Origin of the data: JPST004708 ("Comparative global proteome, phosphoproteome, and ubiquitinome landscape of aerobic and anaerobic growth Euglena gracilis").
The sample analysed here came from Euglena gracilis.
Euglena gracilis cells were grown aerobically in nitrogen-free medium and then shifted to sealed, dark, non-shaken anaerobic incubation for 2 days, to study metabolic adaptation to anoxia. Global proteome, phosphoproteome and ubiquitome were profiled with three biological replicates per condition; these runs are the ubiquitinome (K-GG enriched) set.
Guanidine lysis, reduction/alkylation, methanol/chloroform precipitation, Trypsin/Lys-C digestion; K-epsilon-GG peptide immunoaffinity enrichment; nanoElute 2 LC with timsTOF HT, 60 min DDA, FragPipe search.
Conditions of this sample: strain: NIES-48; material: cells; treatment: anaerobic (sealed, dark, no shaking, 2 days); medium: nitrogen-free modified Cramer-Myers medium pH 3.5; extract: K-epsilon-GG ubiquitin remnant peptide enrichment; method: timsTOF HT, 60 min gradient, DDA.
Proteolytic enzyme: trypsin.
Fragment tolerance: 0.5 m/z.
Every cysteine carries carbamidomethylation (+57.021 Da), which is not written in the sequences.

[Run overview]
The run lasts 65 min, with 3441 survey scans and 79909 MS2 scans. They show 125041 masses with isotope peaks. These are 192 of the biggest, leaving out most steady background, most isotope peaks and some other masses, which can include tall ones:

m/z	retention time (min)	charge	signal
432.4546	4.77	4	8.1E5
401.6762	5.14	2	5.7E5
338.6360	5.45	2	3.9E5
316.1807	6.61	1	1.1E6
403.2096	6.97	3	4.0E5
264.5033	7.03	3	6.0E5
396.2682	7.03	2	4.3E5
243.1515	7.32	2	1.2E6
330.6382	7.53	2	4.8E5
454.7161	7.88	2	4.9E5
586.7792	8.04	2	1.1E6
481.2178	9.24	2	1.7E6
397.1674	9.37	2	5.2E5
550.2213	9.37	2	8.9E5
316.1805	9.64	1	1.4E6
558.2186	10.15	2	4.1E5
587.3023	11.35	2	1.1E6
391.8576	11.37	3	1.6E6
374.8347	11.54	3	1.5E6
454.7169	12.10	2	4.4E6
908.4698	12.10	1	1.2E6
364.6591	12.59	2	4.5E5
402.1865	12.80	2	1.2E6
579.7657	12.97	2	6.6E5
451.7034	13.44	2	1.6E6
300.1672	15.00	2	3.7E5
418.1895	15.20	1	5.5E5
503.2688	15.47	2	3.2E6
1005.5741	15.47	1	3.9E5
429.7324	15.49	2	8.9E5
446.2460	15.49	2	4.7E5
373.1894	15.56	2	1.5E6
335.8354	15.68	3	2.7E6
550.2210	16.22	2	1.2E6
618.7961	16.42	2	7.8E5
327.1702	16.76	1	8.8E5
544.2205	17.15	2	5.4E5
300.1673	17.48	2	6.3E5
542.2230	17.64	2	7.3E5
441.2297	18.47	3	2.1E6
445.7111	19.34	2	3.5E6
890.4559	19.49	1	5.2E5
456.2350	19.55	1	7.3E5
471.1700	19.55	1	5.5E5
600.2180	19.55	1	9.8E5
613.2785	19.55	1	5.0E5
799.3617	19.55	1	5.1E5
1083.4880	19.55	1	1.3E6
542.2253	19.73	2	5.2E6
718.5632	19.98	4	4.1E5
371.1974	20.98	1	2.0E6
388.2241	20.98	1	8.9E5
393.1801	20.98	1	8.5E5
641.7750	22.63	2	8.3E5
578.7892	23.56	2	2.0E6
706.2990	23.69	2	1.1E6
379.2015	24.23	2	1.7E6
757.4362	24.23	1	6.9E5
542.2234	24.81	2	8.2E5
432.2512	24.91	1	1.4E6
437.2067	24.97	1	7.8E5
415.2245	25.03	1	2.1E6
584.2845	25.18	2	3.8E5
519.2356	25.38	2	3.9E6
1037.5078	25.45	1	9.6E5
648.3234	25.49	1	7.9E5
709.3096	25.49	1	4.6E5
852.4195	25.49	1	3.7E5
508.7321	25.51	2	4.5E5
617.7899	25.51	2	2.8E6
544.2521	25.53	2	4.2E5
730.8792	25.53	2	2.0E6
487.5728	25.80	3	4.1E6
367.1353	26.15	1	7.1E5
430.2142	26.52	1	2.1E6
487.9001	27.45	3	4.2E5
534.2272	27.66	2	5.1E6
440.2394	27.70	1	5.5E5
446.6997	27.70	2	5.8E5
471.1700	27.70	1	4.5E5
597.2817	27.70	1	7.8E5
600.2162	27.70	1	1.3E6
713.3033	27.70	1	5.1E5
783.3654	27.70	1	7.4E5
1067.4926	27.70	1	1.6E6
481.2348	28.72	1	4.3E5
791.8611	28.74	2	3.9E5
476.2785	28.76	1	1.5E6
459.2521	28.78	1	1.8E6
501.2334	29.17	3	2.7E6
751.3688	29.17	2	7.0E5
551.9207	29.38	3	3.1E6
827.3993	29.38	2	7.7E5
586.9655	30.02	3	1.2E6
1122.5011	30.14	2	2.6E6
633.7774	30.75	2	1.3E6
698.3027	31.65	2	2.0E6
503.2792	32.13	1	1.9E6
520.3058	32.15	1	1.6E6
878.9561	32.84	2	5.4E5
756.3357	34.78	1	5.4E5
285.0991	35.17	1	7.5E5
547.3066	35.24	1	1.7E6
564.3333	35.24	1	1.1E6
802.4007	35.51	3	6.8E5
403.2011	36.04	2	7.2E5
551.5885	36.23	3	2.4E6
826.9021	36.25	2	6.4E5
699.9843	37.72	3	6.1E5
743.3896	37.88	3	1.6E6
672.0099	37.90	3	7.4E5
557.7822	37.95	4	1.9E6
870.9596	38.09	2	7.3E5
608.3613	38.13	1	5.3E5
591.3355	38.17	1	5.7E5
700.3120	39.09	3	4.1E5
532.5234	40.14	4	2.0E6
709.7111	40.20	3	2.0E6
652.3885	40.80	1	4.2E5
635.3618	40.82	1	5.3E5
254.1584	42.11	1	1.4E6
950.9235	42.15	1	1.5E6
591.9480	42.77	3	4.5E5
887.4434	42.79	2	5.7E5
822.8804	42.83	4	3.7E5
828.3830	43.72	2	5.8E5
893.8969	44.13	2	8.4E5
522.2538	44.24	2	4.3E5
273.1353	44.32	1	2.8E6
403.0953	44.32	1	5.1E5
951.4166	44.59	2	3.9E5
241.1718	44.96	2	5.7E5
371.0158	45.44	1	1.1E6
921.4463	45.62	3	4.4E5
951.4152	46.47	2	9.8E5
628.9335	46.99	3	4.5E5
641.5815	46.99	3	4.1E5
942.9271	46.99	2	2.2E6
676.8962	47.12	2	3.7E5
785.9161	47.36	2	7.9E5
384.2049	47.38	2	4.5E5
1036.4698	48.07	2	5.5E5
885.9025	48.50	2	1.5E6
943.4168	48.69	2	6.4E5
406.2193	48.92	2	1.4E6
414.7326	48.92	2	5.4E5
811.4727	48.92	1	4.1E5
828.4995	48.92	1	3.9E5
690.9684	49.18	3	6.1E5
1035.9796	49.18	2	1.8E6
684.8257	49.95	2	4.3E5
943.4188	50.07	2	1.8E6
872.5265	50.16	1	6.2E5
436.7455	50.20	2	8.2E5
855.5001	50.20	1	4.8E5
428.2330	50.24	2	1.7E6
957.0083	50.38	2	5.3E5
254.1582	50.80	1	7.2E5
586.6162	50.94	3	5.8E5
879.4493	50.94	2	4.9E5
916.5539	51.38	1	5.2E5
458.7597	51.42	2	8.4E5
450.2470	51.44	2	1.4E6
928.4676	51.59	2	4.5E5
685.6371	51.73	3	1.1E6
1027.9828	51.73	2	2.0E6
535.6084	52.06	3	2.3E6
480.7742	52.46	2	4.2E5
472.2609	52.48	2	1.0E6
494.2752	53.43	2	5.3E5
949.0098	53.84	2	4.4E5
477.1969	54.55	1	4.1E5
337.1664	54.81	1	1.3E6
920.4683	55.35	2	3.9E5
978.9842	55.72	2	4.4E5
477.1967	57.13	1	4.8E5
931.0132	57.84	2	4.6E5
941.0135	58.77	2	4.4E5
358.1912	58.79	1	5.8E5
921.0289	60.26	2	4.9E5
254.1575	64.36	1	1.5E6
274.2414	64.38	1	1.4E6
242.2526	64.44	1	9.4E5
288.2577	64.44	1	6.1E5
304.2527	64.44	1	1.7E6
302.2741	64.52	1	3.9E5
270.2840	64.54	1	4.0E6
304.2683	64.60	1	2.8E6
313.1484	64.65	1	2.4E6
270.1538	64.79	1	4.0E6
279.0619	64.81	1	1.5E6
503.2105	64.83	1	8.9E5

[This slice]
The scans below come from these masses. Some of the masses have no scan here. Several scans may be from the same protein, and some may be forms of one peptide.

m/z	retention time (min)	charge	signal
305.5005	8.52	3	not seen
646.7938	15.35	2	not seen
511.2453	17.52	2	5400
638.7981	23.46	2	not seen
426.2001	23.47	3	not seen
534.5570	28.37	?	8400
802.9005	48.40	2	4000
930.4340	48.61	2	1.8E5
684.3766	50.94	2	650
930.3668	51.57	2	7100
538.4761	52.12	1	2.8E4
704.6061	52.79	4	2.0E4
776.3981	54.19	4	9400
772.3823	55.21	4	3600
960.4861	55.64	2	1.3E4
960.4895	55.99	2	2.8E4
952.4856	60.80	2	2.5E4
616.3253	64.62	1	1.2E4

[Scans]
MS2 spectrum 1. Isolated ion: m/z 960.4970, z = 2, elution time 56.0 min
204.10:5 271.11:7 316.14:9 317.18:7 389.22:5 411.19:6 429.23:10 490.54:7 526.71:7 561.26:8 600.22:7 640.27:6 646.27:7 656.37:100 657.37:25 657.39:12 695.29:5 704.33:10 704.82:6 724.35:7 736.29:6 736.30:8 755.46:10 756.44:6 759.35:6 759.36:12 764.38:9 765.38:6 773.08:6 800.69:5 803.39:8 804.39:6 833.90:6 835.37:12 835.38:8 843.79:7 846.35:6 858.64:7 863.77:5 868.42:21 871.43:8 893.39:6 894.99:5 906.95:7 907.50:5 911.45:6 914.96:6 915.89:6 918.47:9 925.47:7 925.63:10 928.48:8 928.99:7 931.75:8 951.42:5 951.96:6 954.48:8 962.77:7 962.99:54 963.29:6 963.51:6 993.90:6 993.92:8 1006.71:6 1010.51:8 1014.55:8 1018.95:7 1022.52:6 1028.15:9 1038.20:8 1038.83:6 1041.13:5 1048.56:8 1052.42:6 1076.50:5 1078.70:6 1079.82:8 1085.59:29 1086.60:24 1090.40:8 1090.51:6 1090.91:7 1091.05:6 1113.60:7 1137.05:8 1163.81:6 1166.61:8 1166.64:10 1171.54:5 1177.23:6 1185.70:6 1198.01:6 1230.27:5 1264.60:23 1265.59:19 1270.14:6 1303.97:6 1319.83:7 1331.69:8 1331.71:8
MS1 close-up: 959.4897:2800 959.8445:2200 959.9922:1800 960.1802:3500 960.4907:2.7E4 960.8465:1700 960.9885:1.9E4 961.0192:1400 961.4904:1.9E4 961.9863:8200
Peak assignments: {"y2": 204.10, "y3": 317.18, "y6": 656.37, "y7": 755.46, "y10": 1085.59, "y12": 1331.69, "b3": 316.14, "b4": 429.23, "b6": 736.30, "b7": 835.37, "b9": 1052.42, "b11": 1264.60, "y9-18": 1010.51, "y11-18": 1166.64, "b4-18": 411.19, "a5": 561.26, "y15^2 or y8": 868.42, "y6+i": 657.37, "y7+i": 756.44, "y10+i": 1086.60, "b11+i": 1265.59}
Peptide call: LAMLCM(ox)VGCIVPELLGK (prob. 99%)
From: Chloroplast light-harvesting complex I protein Lhca2 (A4QPI4, Euglena gracilis)

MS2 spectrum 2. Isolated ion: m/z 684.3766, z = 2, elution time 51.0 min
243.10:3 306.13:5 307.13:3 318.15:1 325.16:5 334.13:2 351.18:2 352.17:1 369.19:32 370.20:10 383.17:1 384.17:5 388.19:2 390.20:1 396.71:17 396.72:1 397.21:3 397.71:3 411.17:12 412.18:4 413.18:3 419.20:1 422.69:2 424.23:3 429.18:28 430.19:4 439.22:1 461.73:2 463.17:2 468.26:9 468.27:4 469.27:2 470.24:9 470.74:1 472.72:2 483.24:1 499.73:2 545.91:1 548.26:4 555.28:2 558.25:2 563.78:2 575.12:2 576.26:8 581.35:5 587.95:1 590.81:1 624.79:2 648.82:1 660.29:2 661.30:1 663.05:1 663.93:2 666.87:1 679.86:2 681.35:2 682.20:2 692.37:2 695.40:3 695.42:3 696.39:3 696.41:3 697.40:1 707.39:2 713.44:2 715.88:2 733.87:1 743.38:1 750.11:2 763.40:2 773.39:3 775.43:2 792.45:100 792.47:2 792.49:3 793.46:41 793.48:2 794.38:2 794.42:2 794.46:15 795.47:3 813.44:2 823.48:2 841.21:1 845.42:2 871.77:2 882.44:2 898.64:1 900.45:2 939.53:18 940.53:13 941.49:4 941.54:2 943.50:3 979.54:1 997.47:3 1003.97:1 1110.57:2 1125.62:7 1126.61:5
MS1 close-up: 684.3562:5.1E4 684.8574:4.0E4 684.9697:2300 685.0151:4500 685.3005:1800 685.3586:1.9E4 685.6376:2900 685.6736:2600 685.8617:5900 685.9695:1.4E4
Peak assignments: {"y3": 369.19, "y4": 468.26, "y5": 581.35, "y6": 695.40, "y7": 792.45, "y7^2": 396.71, "y8": 939.53, "y8^2": 470.24, "y9": 1125.62, "b2": 243.10, "b3": 429.18, "b4": 576.26, "y3-18": 351.18, "y7-17": 775.43, "b3-18": 411.17, "a4": 548.26, "y3+i": 370.20, "b3+i": 430.19, "y8+i": 940.53, "y9+i": 1126.61}
Peptide call: ELWFPNIVPPR (prob. 99%)
From: Chloroplast light-harvesting complex I protein Lhca2 (A4QPI4, Euglena gracilis)

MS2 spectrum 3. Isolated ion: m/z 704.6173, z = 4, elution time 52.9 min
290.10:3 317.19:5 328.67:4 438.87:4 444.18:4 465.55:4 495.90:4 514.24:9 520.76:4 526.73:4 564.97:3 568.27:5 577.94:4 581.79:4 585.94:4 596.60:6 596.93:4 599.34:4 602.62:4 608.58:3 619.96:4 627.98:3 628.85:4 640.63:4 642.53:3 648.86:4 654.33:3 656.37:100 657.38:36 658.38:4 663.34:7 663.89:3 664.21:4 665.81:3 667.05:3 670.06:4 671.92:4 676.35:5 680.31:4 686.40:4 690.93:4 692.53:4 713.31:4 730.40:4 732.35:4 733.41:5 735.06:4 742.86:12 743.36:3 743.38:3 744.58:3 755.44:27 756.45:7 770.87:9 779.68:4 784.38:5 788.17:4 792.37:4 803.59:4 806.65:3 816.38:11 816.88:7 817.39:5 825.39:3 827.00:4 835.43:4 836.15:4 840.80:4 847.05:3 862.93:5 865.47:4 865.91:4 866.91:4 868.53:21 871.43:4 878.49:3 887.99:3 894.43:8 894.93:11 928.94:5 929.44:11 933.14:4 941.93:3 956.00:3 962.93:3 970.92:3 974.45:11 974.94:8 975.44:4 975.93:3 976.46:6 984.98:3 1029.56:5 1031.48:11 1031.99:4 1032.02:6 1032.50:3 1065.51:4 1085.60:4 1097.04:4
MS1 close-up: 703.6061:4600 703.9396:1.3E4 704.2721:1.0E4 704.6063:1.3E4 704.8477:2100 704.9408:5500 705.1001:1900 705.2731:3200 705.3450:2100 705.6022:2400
Against scan 1, the neutral mass is about 895.46 Da heavier. Shared peaks include that scan's y3, y6, y7 and y10.
Peak assignments: {"y3": 317.19, "y6": 656.37, "y7": 755.44, "y10": 1085.60, "b13^2": 742.86, "b14^2": 816.38, "b17^2": 974.45, "b18^2": 1031.48, "y8 or y15^2": 868.53, "b16^2 or y16-18^2": 894.93, "y6+i": 657.38, "y7+i": 756.45}
Peptide call: VAEVFHGRLAMLCM(ox)VGCIVPELLGK (prob. 70%) or VAEVFHGRLAM(ox)LCMVGCIVPELLGK (prob. 25%)
From: Chloroplast light-harvesting complex I protein Lhca2 (A4QPI4, Euglena gracilis)

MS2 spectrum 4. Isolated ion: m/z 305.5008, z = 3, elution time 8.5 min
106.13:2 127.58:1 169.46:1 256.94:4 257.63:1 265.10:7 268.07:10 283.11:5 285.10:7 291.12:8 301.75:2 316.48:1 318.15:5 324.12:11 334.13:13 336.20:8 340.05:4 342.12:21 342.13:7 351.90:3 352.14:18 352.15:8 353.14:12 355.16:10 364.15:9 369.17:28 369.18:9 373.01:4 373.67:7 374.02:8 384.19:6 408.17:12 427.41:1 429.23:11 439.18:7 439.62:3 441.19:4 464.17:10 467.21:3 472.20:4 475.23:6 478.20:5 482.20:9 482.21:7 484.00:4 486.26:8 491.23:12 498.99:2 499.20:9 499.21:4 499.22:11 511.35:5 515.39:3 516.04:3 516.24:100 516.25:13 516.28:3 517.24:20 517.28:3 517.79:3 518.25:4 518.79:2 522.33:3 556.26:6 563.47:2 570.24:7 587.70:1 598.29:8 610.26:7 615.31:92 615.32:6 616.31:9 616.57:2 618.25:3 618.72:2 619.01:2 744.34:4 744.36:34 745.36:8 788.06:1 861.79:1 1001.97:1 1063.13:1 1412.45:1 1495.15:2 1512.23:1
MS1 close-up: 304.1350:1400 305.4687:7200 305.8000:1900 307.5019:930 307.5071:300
Peak assignments: {"y3": 369.17, "y4": 516.24, "y5": 615.31, "y6": 744.36, "y7^2": 408.17, "b6^2": 342.12, "y3-17": 352.14, "y4-17": 499.22, "y5-17": 598.29, "y6-17^2 or y6-18^2": 364.15, "y6+i": 745.36}
Peptide call: VAEVFHGR (prob. 90%)
From: Chloroplast light-harvesting complex I protein Lhca2 (A4QPI4, Euglena gracilis)

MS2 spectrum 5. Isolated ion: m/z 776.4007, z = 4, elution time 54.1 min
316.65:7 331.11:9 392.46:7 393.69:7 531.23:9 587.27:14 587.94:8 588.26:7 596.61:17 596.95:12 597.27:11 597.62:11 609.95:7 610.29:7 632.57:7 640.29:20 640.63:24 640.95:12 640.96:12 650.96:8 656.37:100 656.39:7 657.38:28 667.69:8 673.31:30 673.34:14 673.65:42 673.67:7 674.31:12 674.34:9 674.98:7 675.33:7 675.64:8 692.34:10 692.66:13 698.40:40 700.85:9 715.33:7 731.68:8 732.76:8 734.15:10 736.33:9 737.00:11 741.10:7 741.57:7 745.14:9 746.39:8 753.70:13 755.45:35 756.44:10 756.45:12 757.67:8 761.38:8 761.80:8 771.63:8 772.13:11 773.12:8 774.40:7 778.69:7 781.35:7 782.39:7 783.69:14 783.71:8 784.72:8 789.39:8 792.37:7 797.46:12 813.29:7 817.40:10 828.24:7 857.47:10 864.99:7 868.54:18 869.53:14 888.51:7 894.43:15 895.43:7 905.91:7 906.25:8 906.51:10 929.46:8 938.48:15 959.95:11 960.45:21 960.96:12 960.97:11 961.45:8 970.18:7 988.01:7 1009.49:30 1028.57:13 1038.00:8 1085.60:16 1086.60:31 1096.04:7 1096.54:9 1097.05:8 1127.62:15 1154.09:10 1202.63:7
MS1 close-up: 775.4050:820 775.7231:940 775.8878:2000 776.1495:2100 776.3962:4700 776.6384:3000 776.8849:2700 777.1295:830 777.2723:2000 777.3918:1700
Compared with scan 1, this peptide measures about 1182.59 Da heavier. Recurring here: that scan's y6, y7 and y10.
Peak assignments: {"y6": 656.37, "y7": 755.45, "y8": 868.54, "y9": 1028.57, "y10": 1085.60, "y17^2": 960.96, "b5": 587.27, "b15^2": 894.43, "b16^2": 959.95, "b17^3": 673.65, "b18^2": 1038.00, "b18^3 or y18^3": 692.66, "b17^2 or b9-18": 1009.49, "p-18^4": 772.13, "y7+i": 756.44}
Peptide call: MRVAEVFHGRLAM(ox)LCMVGCIVPELLGK (prob. 55%) or M(ox)RVAEVFHGRLAMLCMVGCIVPELLGK (prob. 40%) or MRVAEVFHGRLAMLCM(ox)VGCIVPELLGK (prob. 5%)
From: Chloroplast light-harvesting complex I protein Lhca2 (A4QPI4, Euglena gracilis)

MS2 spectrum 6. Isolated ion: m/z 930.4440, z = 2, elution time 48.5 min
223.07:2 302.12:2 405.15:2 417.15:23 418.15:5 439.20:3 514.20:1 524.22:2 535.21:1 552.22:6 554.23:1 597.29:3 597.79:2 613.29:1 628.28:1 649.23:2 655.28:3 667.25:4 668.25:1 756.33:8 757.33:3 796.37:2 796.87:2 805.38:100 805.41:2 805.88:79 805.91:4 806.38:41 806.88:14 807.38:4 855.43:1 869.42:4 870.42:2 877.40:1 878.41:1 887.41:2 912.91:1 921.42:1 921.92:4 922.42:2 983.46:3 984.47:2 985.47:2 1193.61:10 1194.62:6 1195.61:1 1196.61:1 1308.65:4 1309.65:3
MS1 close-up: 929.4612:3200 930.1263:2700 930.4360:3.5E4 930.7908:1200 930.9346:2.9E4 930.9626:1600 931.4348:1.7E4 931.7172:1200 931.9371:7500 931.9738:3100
Peak assignments: {"y3": 439.20, "y4": 554.23, "y5": 655.28, "y6": 756.33, "y7": 869.42, "y8": 983.46, "y10": 1193.61, "y10^2": 597.29, "y11": 1308.65, "y14^2": 805.38, "y15^2": 887.41, "b4": 405.15, "b5": 552.22, "b6": 667.25, "b8": 877.40, "b6-18": 649.23, "a2": 223.07, "b6+i": 668.25, "y6+i": 757.33, "y7+i": 870.42, "y8+i": 984.47, "y10+i": 1194.62, "y11+i": 1309.65}
Peptide call: SYPGFDPLNLTTDYTR (prob. 90%)
From: Chloroplast light-harvesting complex I protein Lhca2 (A4QPI4, Euglena gracilis)

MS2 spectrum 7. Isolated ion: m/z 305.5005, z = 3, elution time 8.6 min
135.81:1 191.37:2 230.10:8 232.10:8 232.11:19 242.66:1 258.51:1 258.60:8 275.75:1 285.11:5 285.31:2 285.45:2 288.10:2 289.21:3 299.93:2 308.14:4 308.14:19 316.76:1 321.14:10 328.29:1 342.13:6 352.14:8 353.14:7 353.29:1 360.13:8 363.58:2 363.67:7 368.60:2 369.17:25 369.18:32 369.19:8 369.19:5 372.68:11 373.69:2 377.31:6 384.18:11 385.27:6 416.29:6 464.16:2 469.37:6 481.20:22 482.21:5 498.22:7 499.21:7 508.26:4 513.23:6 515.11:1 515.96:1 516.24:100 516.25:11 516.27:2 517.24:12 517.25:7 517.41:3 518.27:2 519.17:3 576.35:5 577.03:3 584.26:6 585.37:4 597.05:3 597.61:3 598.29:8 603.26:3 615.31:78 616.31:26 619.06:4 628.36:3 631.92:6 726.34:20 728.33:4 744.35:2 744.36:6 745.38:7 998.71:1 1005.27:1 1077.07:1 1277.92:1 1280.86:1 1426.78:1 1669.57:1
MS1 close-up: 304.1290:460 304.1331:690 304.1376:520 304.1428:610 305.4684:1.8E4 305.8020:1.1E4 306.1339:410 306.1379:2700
Same precursor as scan 4 and at about the same time. Recurring here: scan 4's b6^2, y3, y4, y5 and y6.
Peak assignments: {"y2": 232.11, "y3": 369.18, "y4": 516.24, "y4^2": 258.60, "y5": 615.31, "y5^2": 308.14, "y6": 744.36, "y6^2": 372.68, "b6^2": 342.13, "y3-17": 352.14, "y4-17": 499.21, "y5-17": 598.29, "y6-18": 726.34, "y6-18^2": 363.67, "y5+i": 616.31}
Peptide call: VAEVFHGR (prob. 99%)
From: Chloroplast light-harvesting complex I protein Lhca2 (A4QPI4, Euglena gracilis)

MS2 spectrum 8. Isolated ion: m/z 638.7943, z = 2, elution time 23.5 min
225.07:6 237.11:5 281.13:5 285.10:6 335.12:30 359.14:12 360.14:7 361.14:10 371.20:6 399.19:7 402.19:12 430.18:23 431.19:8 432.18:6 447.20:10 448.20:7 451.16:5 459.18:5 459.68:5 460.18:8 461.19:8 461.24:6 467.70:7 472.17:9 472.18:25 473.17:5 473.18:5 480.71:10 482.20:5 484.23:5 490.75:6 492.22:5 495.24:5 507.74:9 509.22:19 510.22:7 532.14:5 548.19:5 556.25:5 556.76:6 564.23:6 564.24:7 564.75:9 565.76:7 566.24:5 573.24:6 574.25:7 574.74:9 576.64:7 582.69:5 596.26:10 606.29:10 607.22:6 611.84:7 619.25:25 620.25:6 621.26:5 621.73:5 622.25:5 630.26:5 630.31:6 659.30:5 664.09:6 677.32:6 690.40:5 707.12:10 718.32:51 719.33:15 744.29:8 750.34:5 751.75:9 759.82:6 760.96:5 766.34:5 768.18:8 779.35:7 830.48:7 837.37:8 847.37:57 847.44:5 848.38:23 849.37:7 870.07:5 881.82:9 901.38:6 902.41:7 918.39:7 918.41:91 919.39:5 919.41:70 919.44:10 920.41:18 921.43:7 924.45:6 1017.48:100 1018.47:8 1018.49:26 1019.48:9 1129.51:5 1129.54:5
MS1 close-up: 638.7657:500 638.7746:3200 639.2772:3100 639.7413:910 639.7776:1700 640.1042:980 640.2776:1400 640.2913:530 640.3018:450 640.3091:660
Peak assignments: {"y2": 335.12, "y3": 472.18, "y4": 619.25, "y5": 718.32, "y6": 847.37, "y7": 918.41, "y7^2": 460.18, "y8": 1017.48, "y8^2": 509.22, "b3": 359.14, "b4": 430.18, "y7-17": 901.38, "b8-18": 924.45, "a4": 402.19, "b4+i": 431.19, "y3+i": 473.17, "y4+i": 620.25, "y5+i": 719.33, "y7+i": 919.39, "y8+i": 1018.47}
Peptide call: MQVAEVFHCR (prob. 99%)
From: Chloroplast light-harvesting complex I protein Lhca2 (A4QPI4, Euglena gracilis)

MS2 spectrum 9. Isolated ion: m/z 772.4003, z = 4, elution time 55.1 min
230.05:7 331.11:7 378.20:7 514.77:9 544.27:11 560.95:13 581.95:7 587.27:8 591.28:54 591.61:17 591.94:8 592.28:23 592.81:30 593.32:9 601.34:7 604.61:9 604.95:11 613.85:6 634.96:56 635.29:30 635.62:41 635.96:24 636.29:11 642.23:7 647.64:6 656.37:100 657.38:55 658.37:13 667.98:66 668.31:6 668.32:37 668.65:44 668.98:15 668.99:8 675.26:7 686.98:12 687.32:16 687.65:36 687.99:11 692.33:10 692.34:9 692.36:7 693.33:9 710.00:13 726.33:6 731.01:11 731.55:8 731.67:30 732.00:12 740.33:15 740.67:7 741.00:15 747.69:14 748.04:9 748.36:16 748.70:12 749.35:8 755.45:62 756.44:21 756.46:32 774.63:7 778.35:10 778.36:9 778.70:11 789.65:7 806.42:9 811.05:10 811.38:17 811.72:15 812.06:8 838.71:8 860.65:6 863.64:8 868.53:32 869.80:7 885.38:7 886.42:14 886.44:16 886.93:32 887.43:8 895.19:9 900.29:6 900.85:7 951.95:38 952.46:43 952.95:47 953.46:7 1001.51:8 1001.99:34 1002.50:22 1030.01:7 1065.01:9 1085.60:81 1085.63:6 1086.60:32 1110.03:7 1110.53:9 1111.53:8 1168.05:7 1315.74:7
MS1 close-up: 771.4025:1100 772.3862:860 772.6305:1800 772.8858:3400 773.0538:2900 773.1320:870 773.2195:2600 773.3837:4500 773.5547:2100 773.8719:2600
Compared with scan 1, the neutral mass is about 1166.59 Da heavier. Recurring here: that scan's y6, y7 and y10.
Peak assignments: {"y6": 656.37, "y7": 755.45, "y7^2": 378.20, "y8": 868.53, "y10": 1085.60, "y12": 1315.74, "y15^2": 860.65, "y17^2": 952.95, "y18^3": 687.65, "b5": 587.27, "b14^2": 806.42, "b15^2": 886.42, "b16^2": 951.95, "b16^3": 635.29, "b17^2": 1001.99, "b18^2": 1030.01, "b19^2": 1110.03, "b20^3": 778.35, "b21^3": 811.38, "b17^3 or b6-18": 668.32, "y6+i": 657.38, "y7+i": 756.44}
Peptide call: MRVAEVFHGRLAMLCMVGCIVPELLGK (prob. 99%)
From: Chloroplast light-harvesting complex I protein Lhca2 (A4QPI4, Euglena gracilis)

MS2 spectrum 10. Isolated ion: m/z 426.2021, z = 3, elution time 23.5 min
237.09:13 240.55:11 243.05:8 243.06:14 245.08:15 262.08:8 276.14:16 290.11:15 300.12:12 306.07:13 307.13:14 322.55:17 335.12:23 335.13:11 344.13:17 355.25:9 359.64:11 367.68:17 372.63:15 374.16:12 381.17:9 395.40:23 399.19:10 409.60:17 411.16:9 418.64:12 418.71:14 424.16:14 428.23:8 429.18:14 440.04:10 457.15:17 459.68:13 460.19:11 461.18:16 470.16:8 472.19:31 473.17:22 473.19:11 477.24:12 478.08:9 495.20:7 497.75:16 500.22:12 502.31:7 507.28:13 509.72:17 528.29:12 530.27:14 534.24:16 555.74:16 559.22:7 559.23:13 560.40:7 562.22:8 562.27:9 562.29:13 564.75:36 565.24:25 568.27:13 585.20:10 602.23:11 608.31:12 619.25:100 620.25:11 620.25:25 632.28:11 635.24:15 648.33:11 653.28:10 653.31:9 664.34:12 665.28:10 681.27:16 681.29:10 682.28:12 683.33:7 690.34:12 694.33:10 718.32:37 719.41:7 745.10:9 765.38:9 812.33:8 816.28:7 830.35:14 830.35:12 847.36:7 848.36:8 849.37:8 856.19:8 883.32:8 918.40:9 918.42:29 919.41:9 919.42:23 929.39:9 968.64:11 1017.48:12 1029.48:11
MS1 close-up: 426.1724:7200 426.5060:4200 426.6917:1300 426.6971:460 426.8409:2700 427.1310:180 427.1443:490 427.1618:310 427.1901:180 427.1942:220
The same neutral mass as scan 8, at another charge and at about the same time. Shared peaks include that scan's y2, y3, y4, y5, y6, y7 and y8.
Peak assignments: {"y2": 335.12, "y3": 472.19, "y4": 619.25, "y5": 718.32, "y5^2": 359.64, "y6": 847.36, "y6^2": 424.16, "y7": 918.42, "y7^2": 459.68, "y8": 1017.48, "b5": 559.23, "y4-17": 602.23, "b2-17": 243.06, "y9-18^2 or y9-17^2": 564.75, "y4+i": 620.25, "y5+i": 719.41, "y7+i": 919.41}
Peptide call: MQVAEVFHCR (prob. 99%)
From: Chloroplast light-harvesting complex I protein Lhca2 (A4QPI4, Euglena gracilis)

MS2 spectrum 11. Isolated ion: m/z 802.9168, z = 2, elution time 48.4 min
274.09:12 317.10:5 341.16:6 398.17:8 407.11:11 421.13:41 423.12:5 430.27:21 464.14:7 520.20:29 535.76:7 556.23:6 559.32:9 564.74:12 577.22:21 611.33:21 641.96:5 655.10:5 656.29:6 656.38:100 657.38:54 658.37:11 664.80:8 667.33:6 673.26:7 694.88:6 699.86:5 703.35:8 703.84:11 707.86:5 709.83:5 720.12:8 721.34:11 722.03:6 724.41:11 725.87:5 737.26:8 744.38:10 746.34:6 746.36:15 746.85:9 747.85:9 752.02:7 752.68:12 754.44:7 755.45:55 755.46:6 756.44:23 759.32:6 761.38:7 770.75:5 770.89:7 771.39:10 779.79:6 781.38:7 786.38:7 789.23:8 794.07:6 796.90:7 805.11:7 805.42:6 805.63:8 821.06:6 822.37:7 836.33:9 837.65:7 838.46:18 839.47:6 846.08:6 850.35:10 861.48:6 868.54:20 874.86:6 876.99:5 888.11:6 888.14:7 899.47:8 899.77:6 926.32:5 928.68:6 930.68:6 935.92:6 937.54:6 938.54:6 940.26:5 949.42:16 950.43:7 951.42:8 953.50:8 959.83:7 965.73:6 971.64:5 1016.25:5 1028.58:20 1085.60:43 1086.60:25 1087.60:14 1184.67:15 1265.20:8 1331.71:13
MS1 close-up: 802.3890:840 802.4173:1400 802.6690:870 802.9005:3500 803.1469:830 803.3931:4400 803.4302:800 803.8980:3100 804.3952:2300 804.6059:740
Relative to scan 1, this peptide measures about 315.16 Da lighter. Shared peaks include that scan's y6, y7, y10 and y12. Shifted by that mass: that scan's b6 to 421.13 (b3 here), b7 to 520.20 (b4 here), b9 to 737.26 (b6 here), b11 to 949.42 (b8 here).
Peak assignments: {"y4": 430.27, "y5": 559.32, "y6": 656.38, "y7": 755.45, "y8": 868.54, "y9": 1028.58, "y10": 1085.60, "y11": 1184.67, "y12": 1331.71, "y13^2": 746.36, "b2": 274.09, "b3": 421.13, "b4": 520.20, "b5": 577.22, "b6": 737.26, "b7": 850.35, "b8": 949.42, "a7": 822.37, "y6+i": 657.38, "b8+i": 950.43, "y10+i": 1086.60}
Peptide call: LCM(ox)VGCIVPELLGK (prob. 99%)
From: Chloroplast light-harvesting complex I protein Lhca2 (A4QPI4, Euglena gracilis)

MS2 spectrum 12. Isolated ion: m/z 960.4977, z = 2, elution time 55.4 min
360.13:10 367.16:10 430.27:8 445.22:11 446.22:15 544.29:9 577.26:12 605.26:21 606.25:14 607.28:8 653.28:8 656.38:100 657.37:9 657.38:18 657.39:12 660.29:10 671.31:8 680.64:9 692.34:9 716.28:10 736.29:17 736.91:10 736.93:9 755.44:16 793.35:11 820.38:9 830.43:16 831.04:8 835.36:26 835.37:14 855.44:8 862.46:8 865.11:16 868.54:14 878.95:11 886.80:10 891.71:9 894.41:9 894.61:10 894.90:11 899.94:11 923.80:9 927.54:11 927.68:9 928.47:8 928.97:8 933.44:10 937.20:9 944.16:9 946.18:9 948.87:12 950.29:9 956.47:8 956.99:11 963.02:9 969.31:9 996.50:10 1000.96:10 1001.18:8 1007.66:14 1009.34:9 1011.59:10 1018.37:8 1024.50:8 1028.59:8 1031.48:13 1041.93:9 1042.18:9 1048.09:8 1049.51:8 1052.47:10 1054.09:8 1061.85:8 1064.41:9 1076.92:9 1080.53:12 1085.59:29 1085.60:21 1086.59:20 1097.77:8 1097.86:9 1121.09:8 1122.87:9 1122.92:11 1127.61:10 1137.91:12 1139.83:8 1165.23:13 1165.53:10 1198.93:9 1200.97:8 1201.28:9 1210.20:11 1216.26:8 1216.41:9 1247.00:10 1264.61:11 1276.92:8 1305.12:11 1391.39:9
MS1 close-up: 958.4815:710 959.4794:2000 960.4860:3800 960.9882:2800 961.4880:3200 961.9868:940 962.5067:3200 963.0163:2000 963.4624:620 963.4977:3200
Same precursor as scan 1. A modification may sit on another residue here, which would move the fragments between the two sites. Recurring here: that scan's b6, b7, b9, b11, y6, y7 and y10.
Peak assignments: {"y4": 430.27, "y6": 656.38, "y7": 755.44, "y8": 868.54, "y9": 1028.59, "y10": 1085.59, "b4": 445.22, "b5": 605.26, "b6": 736.29, "b7": 835.36, "b9": 1052.47, "b10": 1165.53, "b11": 1264.61, "a5": 577.26, "y6+i": 657.37}
Peptide call: LAM(ox)LCMVGCIVPELLGK (prob. 80%) or LAMLCM(ox)VGCIVPELLGK (prob. 15%)
From: Chloroplast light-harvesting complex I protein Lhca2 (A4QPI4, Euglena gracilis)

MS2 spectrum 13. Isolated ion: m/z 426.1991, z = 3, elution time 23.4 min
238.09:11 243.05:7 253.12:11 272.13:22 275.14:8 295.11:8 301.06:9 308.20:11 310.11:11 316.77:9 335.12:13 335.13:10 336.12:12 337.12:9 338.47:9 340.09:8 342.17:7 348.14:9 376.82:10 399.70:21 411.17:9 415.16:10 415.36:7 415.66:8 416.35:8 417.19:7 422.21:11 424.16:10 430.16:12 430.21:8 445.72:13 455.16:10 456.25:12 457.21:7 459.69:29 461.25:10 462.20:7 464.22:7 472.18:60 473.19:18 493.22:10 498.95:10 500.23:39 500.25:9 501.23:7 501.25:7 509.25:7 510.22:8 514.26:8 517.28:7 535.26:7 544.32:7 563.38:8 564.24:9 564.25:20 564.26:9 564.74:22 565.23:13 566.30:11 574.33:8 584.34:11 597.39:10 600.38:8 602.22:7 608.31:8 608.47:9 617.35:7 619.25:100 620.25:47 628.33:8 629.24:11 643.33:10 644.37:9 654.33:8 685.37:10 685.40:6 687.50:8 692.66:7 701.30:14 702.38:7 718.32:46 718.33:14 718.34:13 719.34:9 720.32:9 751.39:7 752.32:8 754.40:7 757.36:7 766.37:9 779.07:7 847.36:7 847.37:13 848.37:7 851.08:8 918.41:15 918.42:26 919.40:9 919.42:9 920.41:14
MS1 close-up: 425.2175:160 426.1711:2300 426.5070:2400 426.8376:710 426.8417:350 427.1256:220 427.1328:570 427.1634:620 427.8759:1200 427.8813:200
The same neutral mass as scan 8, at another charge and at about the same time. The peaks in common include that scan's y2, y3, y4, y5, y6, y7, y7^2 and y8^2.
Peak assignments: {"y2": 335.12, "y3": 472.18, "y4": 619.25, "y5": 718.32, "y6": 847.37, "y6^2": 424.16, "y7": 918.42, "y7^2": 459.69, "y8^2": 509.25, "b4": 430.16, "y3-17": 455.16, "y4-17": 602.22, "y8-18^2": 500.23, "b2-17": 243.05, "b3-17": 342.17, "y3+i": 473.19, "y4+i": 620.25, "y6+i": 848.37, "y7+i": 919.40}
Peptide call: MQVAEVFHCR (prob. 99%)
From: Chloroplast light-harvesting complex I protein Lhca2 (A4QPI4, Euglena gracilis)

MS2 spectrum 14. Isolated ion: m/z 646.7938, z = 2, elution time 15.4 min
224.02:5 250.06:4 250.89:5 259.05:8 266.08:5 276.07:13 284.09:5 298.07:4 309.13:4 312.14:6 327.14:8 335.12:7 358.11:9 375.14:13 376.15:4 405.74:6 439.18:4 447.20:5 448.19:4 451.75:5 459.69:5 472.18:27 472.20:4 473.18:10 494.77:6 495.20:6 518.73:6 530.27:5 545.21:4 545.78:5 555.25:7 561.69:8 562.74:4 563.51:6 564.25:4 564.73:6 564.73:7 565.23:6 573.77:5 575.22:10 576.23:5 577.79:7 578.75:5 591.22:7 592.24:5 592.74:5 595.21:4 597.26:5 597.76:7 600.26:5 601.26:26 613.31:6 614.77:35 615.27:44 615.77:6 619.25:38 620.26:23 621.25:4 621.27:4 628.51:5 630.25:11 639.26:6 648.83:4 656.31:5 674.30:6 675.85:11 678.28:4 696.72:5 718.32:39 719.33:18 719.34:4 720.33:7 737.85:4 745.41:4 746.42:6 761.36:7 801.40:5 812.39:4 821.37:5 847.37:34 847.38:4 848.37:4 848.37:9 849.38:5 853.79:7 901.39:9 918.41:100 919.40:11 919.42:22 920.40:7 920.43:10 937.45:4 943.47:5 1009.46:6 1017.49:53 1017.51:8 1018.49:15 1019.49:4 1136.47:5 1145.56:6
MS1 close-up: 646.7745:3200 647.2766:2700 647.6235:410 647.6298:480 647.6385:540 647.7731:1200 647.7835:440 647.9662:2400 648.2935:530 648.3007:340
Relative to scan 10, this peptide measures about 15.99 Da heavier. Recurring here: that scan's y2, y3, y4, y5, y6, y7 and y8. Moved by the same mass: scan 10's b5 to 575.22.
Peak assignments: {"y2": 335.12, "y3": 472.18, "y4": 619.25, "y5": 718.32, "y6": 847.37, "y7": 918.41, "y8": 1017.49, "y9": 1145.56, "b2": 276.07, "b3": 375.14, "b5": 575.22, "b6": 674.30, "b7": 821.37, "y4-18": 601.26, "y7-17": 901.39, "b2-17": 259.05, "b3-17": 358.11, "b6-18": 656.31, "b3+i": 376.15, "b5+i": 576.23, "y5+i": 719.33, "y7+i": 919.40}
Peptide call: M(ox)QVAEVFHCR (prob. 99%)
From: Chloroplast light-harvesting complex I protein Lhca2 (A4QPI4, Euglena gracilis)

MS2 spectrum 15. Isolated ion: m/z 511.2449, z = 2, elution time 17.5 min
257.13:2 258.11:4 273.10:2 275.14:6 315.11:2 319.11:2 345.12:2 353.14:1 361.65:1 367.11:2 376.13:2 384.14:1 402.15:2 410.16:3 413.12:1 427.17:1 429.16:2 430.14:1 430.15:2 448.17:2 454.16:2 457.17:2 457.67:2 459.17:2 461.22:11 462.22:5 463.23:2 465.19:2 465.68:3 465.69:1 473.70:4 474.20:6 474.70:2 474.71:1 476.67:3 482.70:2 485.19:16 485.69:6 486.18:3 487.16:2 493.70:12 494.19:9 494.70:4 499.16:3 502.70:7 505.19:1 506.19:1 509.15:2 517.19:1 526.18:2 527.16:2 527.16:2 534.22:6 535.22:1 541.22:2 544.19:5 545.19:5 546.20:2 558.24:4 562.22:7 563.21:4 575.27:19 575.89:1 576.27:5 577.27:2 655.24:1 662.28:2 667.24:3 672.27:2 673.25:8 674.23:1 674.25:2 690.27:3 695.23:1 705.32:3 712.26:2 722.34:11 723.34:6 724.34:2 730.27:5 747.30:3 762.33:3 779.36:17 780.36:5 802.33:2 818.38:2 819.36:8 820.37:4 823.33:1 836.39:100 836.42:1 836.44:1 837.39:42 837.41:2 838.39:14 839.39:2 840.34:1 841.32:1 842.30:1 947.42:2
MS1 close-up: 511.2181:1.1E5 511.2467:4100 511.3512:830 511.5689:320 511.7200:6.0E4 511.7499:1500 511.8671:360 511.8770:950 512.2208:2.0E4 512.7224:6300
Peak assignments: {"y2": 275.14, "y3": 461.22, "y4": 575.27, "y5": 722.34, "y6": 779.36, "y7": 836.39, "b7": 747.30, "y2-17": 258.11, "y4-17": 558.24, "y5-17": 705.32, "y6-17": 762.33, "y7-17": 819.36, "y8-17": 947.42, "b5-17": 430.15, "b6-17": 544.19, "b7-17": 730.27, "y3+i": 462.22, "y5+i": 723.34, "y6+i": 780.36, "y7-17+i": 820.37}
Peptide call: GQGGFNWQK (prob. 99%)
From: Chloroplast light-harvesting complex I protein Lhca2 (A4QPI4, Euglena gracilis)

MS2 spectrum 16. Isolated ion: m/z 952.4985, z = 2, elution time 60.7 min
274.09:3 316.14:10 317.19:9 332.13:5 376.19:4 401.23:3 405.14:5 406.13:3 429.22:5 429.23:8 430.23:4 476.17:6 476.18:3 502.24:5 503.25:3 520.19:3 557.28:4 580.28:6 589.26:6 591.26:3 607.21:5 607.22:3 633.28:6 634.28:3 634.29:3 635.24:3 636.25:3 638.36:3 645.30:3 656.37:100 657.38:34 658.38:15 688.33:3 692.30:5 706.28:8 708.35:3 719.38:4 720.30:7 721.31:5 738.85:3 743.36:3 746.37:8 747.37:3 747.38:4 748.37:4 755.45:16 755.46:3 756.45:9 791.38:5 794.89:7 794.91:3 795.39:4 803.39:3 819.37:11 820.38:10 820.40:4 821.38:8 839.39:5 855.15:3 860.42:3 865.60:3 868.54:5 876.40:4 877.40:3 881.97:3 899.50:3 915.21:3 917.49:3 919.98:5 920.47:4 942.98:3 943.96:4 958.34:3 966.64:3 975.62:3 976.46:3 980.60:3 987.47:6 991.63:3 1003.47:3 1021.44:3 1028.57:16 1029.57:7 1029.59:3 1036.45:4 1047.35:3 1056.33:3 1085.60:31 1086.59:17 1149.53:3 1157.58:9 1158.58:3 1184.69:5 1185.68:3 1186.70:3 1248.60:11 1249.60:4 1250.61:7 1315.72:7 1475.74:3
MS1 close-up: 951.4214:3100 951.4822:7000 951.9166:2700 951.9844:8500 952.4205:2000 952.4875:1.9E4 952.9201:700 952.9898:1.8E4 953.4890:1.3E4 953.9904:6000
Compared with scan 1, this peptide measures about 16.00 Da lighter. Recurring here: scan 1's b3, b4, y3, y6, y7 and y10. Shifted by that mass: that scan's b6 to 720.30, b7 to 819.37, b9 to 1036.45, b11 to 1248.60, y12 to 1315.72.
Peak assignments: {"y3": 317.19, "y6": 656.37, "y7": 755.45, "y8": 868.54, "y9": 1028.57, "y10": 1085.60, "y11": 1184.69, "y12": 1315.72, "y13": 1475.74, "b3": 316.14, "b4": 429.23, "b5": 589.26, "b6": 720.30, "b7": 819.37, "b8": 876.40, "b9": 1036.45, "b10": 1149.53, "b11": 1248.60, "y6-18": 638.36, "a4": 401.23, "a6": 692.30, "a7": 791.38, "y6+i": 657.38, "b8+i": 877.40, "y9+i": 1029.57, "y10+i": 1086.59, "y11+i": 1185.68, "b11+i": 1249.60}
Peptide call: LAMLCMVGCIVPELLGK (prob. 99%)
From: Chloroplast light-harvesting complex I protein Lhca2 (A4QPI4, Euglena gracilis)

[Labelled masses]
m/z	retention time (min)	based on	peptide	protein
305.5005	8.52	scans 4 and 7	VAEVFHGR	Chloroplast light-harvesting complex I protein Lhca2 (A4QPI4)
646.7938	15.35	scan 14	M(ox)QVAEVFHCR	Chloroplast light-harvesting complex I protein Lhca2 (A4QPI4)
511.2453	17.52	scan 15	GQGGFNWQK	Chloroplast light-harvesting complex I protein Lhca2 (A4QPI4)
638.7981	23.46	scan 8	MQVAEVFHCR	Chloroplast light-harvesting complex I protein Lhca2 (A4QPI4)
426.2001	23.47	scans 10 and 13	MQVAEVFHCR	Chloroplast light-harvesting complex I protein Lhca2 (A4QPI4)
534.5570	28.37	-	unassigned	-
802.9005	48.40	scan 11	LCM(ox)VGCIVPELLGK	Chloroplast light-harvesting complex I protein Lhca2 (A4QPI4)
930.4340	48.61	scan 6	SYPGFDPLNLTTDYTR	Chloroplast light-harvesting complex I protein Lhca2 (A4QPI4)
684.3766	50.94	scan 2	ELWFPNIVPPR	Chloroplast light-harvesting complex I protein Lhca2 (A4QPI4)
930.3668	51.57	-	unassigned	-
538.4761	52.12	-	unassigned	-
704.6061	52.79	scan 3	VAEVFHGRLAMLCM(ox)VGCIVPELLGK (site uncertain)	Chloroplast light-harvesting complex I protein Lhca2 (A4QPI4)
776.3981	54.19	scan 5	MRVAEVFHGRLAM(ox)LCMVGCIVPELLGK (site uncertain)	Chloroplast light-harvesting complex I protein Lhca2 (A4QPI4)
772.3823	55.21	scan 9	MRVAEVFHGRLAMLCMVGCIVPELLGK	Chloroplast light-harvesting complex I protein Lhca2 (A4QPI4)
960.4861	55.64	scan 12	LAM(ox)LCMVGCIVPELLGK (site uncertain)	Chloroplast light-harvesting complex I protein Lhca2 (A4QPI4)
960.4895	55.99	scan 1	LAMLCM(ox)VGCIVPELLGK	Chloroplast light-harvesting complex I protein Lhca2 (A4QPI4)
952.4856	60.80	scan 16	LAMLCMVGCIVPELLGK	Chloroplast light-harvesting complex I protein Lhca2 (A4QPI4)
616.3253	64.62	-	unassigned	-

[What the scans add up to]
- Scans 1, 2, 3, 4, 5, 6, 7, 8, 9, 10, 11, 12, 13, 14, 15 and 16: 9 peptides of Chloroplast light-harvesting complex I protein Lhca2 (A4QPI4, Euglena gracilis). These scans cover residues 572-598, 629-637, 643-658, 719-729 and 756-765 of its 1036 residues.